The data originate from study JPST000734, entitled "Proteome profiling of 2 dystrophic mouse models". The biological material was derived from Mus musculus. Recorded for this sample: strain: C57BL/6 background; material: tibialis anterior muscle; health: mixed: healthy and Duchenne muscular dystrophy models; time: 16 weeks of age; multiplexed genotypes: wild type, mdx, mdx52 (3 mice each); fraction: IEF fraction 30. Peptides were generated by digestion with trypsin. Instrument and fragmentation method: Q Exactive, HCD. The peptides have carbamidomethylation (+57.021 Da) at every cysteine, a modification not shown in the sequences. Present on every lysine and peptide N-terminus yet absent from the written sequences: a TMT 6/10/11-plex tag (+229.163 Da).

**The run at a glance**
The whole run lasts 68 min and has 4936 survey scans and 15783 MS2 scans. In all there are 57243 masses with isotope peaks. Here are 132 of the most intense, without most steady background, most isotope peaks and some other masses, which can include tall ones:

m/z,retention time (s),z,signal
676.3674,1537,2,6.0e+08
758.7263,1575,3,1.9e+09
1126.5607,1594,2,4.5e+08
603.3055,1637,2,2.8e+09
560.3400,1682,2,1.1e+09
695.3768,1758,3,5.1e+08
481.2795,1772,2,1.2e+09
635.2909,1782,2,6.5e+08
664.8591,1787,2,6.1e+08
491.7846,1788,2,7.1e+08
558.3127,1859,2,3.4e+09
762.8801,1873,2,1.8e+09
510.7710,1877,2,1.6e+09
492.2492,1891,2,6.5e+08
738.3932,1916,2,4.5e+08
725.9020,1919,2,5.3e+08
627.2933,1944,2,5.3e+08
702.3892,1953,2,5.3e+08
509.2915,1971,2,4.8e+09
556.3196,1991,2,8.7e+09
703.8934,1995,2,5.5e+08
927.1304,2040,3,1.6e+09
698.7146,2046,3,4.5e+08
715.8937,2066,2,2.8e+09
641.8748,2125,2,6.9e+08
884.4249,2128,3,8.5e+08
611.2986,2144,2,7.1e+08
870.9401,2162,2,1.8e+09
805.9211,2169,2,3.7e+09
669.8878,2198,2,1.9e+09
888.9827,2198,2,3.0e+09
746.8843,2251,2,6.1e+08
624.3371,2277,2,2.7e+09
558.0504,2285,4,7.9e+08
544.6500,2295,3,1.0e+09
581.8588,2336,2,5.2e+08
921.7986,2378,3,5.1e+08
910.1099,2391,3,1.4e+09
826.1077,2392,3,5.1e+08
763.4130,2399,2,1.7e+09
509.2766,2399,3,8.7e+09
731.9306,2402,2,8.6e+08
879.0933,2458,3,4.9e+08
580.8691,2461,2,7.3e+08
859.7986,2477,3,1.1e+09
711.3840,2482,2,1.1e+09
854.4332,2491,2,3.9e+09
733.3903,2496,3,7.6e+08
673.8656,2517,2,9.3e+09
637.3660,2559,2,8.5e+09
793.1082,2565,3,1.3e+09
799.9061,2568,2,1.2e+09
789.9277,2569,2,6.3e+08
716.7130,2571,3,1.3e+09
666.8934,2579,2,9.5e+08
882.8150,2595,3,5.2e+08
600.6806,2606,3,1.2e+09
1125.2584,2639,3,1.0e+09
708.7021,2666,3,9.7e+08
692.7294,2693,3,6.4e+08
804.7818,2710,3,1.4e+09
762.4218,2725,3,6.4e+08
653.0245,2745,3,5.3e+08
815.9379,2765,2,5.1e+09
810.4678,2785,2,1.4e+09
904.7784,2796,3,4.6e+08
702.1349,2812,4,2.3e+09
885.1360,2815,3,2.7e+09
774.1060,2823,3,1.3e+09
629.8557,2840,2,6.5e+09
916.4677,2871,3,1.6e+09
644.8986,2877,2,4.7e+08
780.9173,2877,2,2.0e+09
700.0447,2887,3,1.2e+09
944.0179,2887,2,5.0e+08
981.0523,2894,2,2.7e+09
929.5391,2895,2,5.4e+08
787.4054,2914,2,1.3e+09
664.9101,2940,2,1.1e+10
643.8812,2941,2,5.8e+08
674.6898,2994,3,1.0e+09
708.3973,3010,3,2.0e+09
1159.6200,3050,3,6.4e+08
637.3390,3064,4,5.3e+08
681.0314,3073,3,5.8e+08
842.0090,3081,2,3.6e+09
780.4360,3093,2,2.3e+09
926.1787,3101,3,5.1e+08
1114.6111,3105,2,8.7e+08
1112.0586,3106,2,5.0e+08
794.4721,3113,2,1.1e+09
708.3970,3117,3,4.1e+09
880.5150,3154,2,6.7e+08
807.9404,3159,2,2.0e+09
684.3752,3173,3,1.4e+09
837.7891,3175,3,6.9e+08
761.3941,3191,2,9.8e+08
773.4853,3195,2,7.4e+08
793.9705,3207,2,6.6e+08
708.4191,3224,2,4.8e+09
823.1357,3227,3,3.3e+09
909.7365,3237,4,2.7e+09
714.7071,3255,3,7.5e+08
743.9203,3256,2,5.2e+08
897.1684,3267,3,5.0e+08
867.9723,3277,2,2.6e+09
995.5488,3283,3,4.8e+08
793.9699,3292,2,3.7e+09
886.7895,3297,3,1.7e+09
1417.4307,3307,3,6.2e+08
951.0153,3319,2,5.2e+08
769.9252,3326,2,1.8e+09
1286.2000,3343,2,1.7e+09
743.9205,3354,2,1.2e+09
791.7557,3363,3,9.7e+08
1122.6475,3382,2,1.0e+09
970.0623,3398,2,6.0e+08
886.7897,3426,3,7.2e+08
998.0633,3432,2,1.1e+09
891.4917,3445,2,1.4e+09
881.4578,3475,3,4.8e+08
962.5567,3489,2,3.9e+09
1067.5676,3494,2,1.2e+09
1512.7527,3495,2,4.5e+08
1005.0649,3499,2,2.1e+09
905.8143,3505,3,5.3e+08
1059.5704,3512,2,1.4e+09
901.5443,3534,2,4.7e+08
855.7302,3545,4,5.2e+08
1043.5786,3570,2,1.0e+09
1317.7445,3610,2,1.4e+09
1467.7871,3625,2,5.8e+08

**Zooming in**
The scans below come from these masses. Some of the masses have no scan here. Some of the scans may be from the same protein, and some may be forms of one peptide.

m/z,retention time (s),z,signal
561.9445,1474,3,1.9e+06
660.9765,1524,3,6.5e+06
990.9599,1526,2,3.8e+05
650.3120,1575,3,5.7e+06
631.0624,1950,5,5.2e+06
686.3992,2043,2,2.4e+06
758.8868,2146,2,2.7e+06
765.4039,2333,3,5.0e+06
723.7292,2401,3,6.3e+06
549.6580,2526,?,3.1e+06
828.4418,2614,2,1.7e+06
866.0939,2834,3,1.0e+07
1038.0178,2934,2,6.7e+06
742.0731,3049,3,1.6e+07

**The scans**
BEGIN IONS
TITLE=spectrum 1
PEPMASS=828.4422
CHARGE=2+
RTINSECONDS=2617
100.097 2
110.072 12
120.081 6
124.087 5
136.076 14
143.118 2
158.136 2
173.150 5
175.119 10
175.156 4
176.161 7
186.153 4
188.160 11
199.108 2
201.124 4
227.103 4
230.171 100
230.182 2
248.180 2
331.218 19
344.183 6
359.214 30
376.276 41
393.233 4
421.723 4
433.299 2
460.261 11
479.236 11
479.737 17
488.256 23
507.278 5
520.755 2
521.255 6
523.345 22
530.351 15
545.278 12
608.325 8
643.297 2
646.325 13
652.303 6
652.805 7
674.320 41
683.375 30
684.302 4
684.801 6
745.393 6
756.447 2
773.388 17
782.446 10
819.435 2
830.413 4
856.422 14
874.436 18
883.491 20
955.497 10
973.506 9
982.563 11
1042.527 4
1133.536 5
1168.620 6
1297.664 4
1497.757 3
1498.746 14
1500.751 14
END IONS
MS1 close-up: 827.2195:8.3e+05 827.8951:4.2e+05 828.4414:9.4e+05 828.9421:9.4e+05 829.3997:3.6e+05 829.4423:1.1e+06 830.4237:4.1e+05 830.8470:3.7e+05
Sequence: EEGEVTVCFK
Chance of being right: 99%
Runners-up: -
Fragment annotation: 230.17 [intact tag], 376.28 [y1], 674.32 [b4], 359.21 [b1], 683.38 [y3], 488.26 [b2], 523.35 [y2], 883.49 [y5], 331.22 [a1], 874.44 [b6], 773.39 [b5], 856.42 [b6-H2O], 646.33 [a4], 545.28 [b3], 460.26 [a2], 982.56 [y6], 782.45 [y4], 955.50 [b7-H2O], 973.51 [b7], 745.39 [a5], 120.08 [imm(F)], 1168.62 [y8], 1133.54 [b8], 201.12 [VT internal], 1297.66 [y9], 819.44 [precursor-H2O 2+]

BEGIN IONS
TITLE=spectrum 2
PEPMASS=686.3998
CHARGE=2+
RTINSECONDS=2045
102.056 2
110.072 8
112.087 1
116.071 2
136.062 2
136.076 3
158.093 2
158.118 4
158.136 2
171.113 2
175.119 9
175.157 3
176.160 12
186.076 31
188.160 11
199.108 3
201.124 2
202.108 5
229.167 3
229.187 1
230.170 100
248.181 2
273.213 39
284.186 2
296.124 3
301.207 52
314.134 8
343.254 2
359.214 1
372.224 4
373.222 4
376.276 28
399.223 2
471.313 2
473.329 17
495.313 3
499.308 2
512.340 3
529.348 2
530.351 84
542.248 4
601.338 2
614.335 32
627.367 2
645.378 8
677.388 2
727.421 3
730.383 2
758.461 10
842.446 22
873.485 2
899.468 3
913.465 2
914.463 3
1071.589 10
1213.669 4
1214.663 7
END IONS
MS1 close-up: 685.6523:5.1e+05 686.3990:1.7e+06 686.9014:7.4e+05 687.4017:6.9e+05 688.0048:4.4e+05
Sequence: APTDIDGPK
Chance of being right: 99%
Runners-up: -
Fragment annotation: 230.17 [intact tag], 530.35 [y3], 301.21 [b1], 273.21 [a1], 614.34 [b4], 376.28 [y1], 842.45 [b6], 473.33 [y2], 1071.59 [y8], 758.46 [y5], 645.38 [y4], 314.13 [PTD internal], 542.25 [PTDID internal], 296.12 [PTD-H2O internal], 727.42 [b5], 199.11 [PT internal], 512.34 [y3-H2O], 899.47 [b7], 677.39 [precursor-H2O 2+], 171.11 [PT-CO internal], 499.31 [b3], 873.49 [y6], 471.31 [a3], 627.37 [y4-H2O]

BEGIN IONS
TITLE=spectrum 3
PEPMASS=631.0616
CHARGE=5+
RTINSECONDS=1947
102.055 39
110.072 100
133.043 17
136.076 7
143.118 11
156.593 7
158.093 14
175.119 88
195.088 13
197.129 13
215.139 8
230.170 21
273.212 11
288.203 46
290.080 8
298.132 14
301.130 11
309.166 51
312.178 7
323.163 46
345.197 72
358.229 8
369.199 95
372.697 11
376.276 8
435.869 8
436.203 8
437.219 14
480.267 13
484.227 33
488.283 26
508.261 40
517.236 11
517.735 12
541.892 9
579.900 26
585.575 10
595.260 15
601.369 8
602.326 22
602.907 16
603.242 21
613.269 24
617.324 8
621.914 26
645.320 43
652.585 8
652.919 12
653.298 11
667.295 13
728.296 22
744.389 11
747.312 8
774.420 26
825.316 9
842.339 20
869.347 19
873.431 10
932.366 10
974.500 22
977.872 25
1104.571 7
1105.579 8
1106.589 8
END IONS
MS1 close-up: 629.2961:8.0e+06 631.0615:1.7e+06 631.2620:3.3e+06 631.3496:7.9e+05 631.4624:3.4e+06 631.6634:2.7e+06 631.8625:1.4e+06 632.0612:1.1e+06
Sequence: DYHVECYHCEDCGLELNDEDGHR
Chance of being right: 99%
Runners-up: -
Fragment annotation: 110.07 [imm(H)], 369.20 [y3], 175.12 [y1], 345.20 [b1], 323.16 [b3 2+], 645.32 [b3], 508.26 [b2], 102.06 [imm(E)], 484.23 [y4], 579.90 [b11 3+], 977.87 [b13 2+], 613.27 [y5], 728.30 [y6], 230.17 [intact tag], 842.34 [y7], 869.35 [b11 2+], 133.04 [imm(C(cam))], 595.26 [y5-H2O], 437.22 [b5 2+], 298.13 [y5-H2O 2+], 158.09 [y1-NH3], 480.27 [a2], 195.09 [GH internal], 667.30 [b8 2+], 517.74 [b6 2+ 13C], 517.24 [b6 2+], 372.70 [b4 2+], 301.13 [YH internal], 744.39 [b4], 873.43 [b5], 825.32 [y7-NH3], 617.32 [a3], 290.08 [EC internal], 747.31 [b9 2+], 136.08 [imm(Y)], 312.18 [y2], 156.59 [y2 2+]

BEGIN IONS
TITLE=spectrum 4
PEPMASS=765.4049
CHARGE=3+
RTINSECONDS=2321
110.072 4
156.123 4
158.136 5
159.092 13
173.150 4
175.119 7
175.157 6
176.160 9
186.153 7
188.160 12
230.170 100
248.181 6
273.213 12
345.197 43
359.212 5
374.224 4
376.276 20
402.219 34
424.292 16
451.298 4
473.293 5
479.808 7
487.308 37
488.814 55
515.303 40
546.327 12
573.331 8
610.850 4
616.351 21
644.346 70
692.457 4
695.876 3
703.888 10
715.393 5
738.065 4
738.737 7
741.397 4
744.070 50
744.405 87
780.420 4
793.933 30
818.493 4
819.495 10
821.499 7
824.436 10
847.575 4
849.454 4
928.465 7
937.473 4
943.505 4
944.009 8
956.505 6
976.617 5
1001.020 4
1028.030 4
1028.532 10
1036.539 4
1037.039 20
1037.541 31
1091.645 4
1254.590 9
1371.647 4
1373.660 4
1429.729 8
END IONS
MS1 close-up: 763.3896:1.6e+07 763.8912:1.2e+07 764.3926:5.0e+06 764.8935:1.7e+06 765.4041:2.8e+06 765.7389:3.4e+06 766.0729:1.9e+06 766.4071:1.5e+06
Sequence: DGIEPM(ox)WEDEKNK
Chance of being right: 99%
Runners-up: -
Fragment annotation: 230.17 [intact tag], 744.41 [precursor-CH4SO 3+ 13C], 644.35 [b4], 488.81 [y4 2+], 744.07 [precursor-CH4SO 3+], 345.20 [b1], 515.30 [b3], 487.31 [a3], 402.22 [b2], 616.35 [a4], 376.28 [y1], 424.29 [y3 2+], 159.09 [imm(W)], 546.33 [y5 2+], 824.44 [b6-CH4SO], 703.89 [y7 2+], 1254.59 [b9-CH4SO], 479.81 [y4-H2O 2+], 976.62 [y4], 473.29 [y2-NH3], 1091.65 [y5], 741.40 [b5], 847.58 [y3], 374.22 [a2], 610.85 [y6 2+]

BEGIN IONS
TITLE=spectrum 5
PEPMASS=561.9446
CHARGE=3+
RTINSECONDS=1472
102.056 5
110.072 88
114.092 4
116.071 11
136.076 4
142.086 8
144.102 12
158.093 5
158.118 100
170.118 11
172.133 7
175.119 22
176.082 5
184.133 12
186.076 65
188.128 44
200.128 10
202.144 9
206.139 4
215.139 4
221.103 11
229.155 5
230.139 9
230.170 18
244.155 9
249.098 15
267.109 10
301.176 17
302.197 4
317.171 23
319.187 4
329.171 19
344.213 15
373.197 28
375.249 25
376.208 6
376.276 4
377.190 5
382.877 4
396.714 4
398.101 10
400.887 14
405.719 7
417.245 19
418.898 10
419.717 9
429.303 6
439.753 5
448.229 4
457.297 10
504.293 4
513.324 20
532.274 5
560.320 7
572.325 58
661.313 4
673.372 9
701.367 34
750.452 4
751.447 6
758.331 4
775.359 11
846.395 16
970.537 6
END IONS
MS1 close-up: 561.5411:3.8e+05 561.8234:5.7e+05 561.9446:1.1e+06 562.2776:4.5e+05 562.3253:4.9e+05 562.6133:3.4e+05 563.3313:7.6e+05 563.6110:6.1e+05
Sequence: NIDEHANEDVE(me)R
Chance of being right: 85%
Runners-up: none of these, probability 15%
Fragment annotation: 110.07 [imm(H)], 572.33 [b3], 701.37 [b4], 175.12 [y1], 417.25 [y3], 230.17 [intact tag], 846.40 [y7], 344.21 [b1], 775.36 [y6], 457.30 [b2], 673.37 [a4], 419.72 [b5 2+], 429.30 [a2], 532.27 [y4], 102.06 [imm(E)], 158.09 [y1-NH3], 758.33 [y6-NH3], 661.31 [y5]

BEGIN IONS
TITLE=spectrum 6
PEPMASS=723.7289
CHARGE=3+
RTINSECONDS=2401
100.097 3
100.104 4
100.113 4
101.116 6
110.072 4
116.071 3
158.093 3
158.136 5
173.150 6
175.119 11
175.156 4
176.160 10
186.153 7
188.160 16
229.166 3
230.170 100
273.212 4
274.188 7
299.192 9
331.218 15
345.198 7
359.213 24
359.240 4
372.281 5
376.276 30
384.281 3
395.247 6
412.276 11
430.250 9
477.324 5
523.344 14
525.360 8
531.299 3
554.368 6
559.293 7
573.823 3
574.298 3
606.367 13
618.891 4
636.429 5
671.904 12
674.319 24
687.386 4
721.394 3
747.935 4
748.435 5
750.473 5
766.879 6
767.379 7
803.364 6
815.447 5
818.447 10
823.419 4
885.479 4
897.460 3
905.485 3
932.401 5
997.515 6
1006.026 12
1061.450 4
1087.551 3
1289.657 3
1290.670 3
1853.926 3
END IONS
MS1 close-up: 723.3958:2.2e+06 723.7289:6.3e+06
Sequence: EAEDEEEKNLFK isolated at M+1
Chance of being right: 99%
Runners-up: -
Fragment annotation: 230.17 [intact tag], 376.28 [y1], 674.32 [b4], 359.21 [b1], 331.22 [a1], 523.34 [y2], 430.25 [b2], 559.29 [b3], 767.38 [b9 2+ 13C], 803.36 [b5], 766.88 [b9 2+], 554.37 [y5 2+], 932.40 [b6], 750.47 [y4], 636.43 [y3], 748.44 [y8 2+ 13C], 618.89 [y6 2+], 1061.45 [b7], 823.42 [b10 2+], 747.94 [y8 2+], 531.30 [a3], 905.49 [y11 2+]

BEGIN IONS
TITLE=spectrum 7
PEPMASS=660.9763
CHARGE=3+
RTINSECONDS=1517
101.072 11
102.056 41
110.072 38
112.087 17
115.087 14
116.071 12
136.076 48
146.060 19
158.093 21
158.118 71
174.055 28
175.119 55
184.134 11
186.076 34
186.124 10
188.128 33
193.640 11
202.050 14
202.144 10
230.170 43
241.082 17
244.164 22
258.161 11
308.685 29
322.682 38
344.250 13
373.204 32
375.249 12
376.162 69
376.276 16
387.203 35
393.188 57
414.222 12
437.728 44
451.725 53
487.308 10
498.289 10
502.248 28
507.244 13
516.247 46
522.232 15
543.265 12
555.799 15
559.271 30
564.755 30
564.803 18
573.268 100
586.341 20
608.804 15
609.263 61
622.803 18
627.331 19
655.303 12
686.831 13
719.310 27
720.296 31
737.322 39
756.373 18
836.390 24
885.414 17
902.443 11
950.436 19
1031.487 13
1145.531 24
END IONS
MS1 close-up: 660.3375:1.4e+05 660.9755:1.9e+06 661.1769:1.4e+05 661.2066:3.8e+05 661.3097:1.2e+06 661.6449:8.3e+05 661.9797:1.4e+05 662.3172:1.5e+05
Sequence: REEEEENVQSEW(diox)R
Chance of being right: 90%
Runners-up: -
Fragment annotation: 573.27 [b7 2+], 376.16 [y2-NH3], 609.26 [y4], 393.19 [y2], 175.12 [y1], 451.73 [b5 2+], 516.25 [b6 2+], 230.17 [intact tag], 102.06 [imm(E)], 737.32 [y5], 322.68 [b3 2+], 387.20 [b4 2+], 720.30 [y5-NH3], 564.76 [b7-NH3 2+], 719.31 [y5-H2O], 836.39 [y6], 1145.53 [b7], 158.09 [y1-NH3], 627.33 [b3-NH3], 950.44 [y7], 622.80 [b8 2+], 756.37 [b4-NH3], 112.09 [imm(R-NH3)], 885.41 [b5-NH3], 522.23 [y3], 507.24 [b6-H2O 2+], 686.83 [b9 2+], 1031.49 [b6], 655.30 [precursor-NH3 3+], 258.16 [b2 2+], 902.44 [b5], 101.07 [imm(Q)], 193.64 [b1 2+], 498.29 [b2-NH3]

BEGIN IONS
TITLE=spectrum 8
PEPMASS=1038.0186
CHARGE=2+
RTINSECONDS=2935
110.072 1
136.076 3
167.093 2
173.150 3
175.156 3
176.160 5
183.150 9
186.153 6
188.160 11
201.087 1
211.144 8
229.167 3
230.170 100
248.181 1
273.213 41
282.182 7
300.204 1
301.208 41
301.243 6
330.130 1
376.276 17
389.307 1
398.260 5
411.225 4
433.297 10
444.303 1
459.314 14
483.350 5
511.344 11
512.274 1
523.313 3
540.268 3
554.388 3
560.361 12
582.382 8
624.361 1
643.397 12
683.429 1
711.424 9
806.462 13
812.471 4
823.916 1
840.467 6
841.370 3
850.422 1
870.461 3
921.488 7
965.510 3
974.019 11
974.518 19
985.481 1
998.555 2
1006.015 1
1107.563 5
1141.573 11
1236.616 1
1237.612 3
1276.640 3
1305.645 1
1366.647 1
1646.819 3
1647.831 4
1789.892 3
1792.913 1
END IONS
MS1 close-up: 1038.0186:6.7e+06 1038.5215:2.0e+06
Sequence: APLAEEWDYM(ox)TM(ox)K
Chance of being right: 99%
Runners-up: -
Fragment annotation: 230.17 [intact tag], 301.21 [b1], 273.21 [a1], 376.28 [y1], 459.31 [y2-CH4SO], 560.36 [y3-CH4SO], 511.34 [b3], 1141.57 [b8], 711.42 [b5], 582.38 [b4], 282.18 [PLA internal], 840.47 [b6], 483.35 [a3], 398.26 [b2], 812.47 [a6], 411.23 [PLAE internal], 540.27 [PLAEE internal], 523.31 [y2], 870.46 [y5-CH4SO], 554.39 [a4], 136.08 [imm(Y)], 683.43 [a5], 624.36 [y3], 1006.02 [precursor-CH4SO 2+], 985.48 [y6-CH4SO], 330.13 [AEE internal]

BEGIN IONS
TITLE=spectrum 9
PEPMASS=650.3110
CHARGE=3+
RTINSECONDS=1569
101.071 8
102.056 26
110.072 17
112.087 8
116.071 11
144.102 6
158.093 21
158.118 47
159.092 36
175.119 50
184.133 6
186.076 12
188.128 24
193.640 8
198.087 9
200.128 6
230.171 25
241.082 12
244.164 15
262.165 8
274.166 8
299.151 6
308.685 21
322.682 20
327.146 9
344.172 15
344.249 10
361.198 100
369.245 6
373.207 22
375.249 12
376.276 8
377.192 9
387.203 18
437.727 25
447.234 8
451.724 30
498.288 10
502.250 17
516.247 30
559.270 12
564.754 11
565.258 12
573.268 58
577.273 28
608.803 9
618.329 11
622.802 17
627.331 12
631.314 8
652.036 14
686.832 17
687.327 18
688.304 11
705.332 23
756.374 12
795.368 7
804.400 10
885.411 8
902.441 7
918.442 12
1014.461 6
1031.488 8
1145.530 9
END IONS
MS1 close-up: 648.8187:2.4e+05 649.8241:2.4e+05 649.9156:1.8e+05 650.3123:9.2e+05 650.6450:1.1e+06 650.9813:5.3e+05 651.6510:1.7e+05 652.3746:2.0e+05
Compared with scan 7, this peptide measures about 32.00 Da lighter. Shared peaks include scan 7's b5 2+, b6, b6 2+, b7, b7 2+, b8 2+, b9 2+ and y1. Moved by the same mass: scan 7's y2 to 361.20, y4 to 577.27, y5 to 705.33, y6 to 804.40, y7 to 918.44.
Sequence: REEEEENVQSEWR
Chance of being right: 99%
Runners-up: -
Fragment annotation: 361.20 [y2], 573.27 [b7 2+], 175.12 [y1], 159.09 [imm(W)], 451.72 [b5 2+], 516.25 [b6 2+], 577.27 [y4], 102.06 [imm(E)], 230.17 [intact tag], 705.33 [y5], 158.09 [y1-NH3], 322.68 [b3 2+], 387.20 [b4 2+], 687.33 [y5-H2O], 686.83 [b9 2+], 622.80 [b8 2+], 344.17 [y2-NH3], 627.33 [b3-NH3], 918.44 [y7], 565.26 [b7-NH3 2+ 13C], 756.37 [b4-NH3], 564.75 [b7-NH3 2+], 688.30 [y5-NH3], 498.29 [b2-NH3], 804.40 [y6], 1145.53 [b7], 112.09 [imm(R-NH3)], 885.41 [b5-NH3], 101.07 [imm(Q)], 193.64 [b1 2+], 1031.49 [b6], 902.44 [b5], 1014.46 [b6-NH3]

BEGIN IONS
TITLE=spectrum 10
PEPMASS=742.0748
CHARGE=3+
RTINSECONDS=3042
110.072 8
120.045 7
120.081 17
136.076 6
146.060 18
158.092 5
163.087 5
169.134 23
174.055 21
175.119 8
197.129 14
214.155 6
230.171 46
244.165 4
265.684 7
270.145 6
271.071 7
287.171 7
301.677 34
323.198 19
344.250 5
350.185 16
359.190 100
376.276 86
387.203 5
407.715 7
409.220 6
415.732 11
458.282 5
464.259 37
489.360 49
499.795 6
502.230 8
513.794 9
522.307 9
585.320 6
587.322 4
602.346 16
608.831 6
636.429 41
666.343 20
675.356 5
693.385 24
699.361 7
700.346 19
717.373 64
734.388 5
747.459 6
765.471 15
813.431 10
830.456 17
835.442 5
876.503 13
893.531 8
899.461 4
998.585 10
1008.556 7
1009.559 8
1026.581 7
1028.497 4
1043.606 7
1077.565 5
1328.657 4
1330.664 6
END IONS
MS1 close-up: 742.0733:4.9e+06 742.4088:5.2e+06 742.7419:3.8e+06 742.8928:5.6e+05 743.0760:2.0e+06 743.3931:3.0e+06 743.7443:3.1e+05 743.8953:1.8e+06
Sequence: RTDDIPVW(kyn)DQEFLK
Chance of being right: 90%
Runners-up: -
Fragment annotation: 359.19 [b4 2+], 376.28 [y1], 717.37 [b4], 489.36 [y2], 230.17 [intact tag], 636.43 [y3], 464.26 [b6 2+], 301.68 [b3 2+], 169.13 [PV-CO internal], 666.34 [b9 2+], 700.35 [b4-NH3], 120.08 [imm(F)], 830.46 [b5], 350.19 [b4-H2O 2+], 602.35 [b3], 765.47 [y4], 197.13 [PV internal], 876.50 [y5-NH3], 415.73 [b5 2+], 813.43 [b5-NH3], 998.59 [a7], 513.79 [b7 2+], 893.53 [y5], 1009.56 [b7-NH3], 502.23 [PVW(kyn)D internal], 1008.56 [y6], 699.36 [b4-H2O], 1026.58 [b7], 608.83 [b8 2+], 747.46 [y4-H2O], 585.32 [b3-NH3], 387.20 [PVW(kyn) internal], 244.17 [b2 2+]

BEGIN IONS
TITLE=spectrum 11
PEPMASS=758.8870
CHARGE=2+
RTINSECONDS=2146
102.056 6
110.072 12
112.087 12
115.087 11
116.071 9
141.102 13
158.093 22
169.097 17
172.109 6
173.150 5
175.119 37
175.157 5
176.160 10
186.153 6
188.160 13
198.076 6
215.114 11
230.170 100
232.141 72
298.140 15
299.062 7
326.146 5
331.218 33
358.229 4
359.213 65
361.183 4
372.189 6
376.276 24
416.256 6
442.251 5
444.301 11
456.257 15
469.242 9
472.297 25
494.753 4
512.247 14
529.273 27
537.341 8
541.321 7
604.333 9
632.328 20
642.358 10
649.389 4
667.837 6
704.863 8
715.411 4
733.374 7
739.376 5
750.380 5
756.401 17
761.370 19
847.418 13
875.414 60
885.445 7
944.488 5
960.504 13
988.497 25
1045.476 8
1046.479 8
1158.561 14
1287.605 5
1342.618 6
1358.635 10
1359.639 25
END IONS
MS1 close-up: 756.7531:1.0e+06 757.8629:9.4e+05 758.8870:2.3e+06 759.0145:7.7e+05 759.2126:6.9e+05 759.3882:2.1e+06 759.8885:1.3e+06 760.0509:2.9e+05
Sequence: ELCENLPAEGR
Chance of being right: 99%
Runners-up: -
Fragment annotation: 230.17 [intact tag], 232.14 [y2], 359.21 [b1], 875.41 [b5], 175.12 [y1], 331.22 [a1], 529.27 [y5], 988.50 [b6], 472.30 [b2], 158.09 [y1-NH3], 632.33 [b3], 761.37 [b4], 169.10 [PA internal], 756.40 [y7], 298.14 [PAE internal], 512.25 [y5-NH3], 1158.56 [y10], 141.10 [PA-CO internal], 847.42 [a5], 960.50 [a6], 112.09 [imm(R-NH3)], 444.30 [a2], 215.11 [y2-NH3], 642.36 [y6], 604.33 [a3], 1046.48 [y9 13C], 1045.48 [y9], 885.45 [y8], 733.37 [a4], 102.06 [imm(E)], 739.38 [y7-NH3], 750.38 [precursor-NH3 2+], 361.18 [y3]

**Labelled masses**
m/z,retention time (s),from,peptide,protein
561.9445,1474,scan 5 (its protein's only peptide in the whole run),NIDEHANEDVE(me)R,Rab10 (rests on one peptide)
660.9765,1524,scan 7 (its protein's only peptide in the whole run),REEEEENVQSEW(diox)R,Svil (rests on one peptide)
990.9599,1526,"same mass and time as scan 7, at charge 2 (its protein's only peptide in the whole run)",REEEEENVQSEW(diox)R,Svil (rests on one peptide)
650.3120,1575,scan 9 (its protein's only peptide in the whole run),REEEEENVQSEWR,Svil (rests on one peptide)
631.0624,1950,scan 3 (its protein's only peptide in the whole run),DYHVECYHCEDCGLELNDEDGHR,Limd1 (rests on one peptide)
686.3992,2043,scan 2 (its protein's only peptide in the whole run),APTDIDGPK,Tnn (rests on one peptide)
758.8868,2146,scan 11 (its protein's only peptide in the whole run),ELCENLPAEGR,Ppp2r1b (rests on one peptide)
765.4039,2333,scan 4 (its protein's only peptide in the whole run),DGIEPM(ox)WEDEKNK,Eif4e (rests on one peptide)
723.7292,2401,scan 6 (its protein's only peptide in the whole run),EAEDEEEKNLFK isolated at M+1,Taco1 (rests on one peptide)
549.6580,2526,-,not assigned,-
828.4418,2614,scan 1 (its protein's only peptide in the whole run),EEGEVTVCFK,Dctn4 (rests on one peptide)
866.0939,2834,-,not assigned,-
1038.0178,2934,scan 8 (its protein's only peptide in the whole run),APLAEEWDYM(ox)TM(ox)K,Maob (rests on one peptide)
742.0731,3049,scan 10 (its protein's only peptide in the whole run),RTDDIPVW(kyn)DQEFLK,Skp1 (rests on one peptide)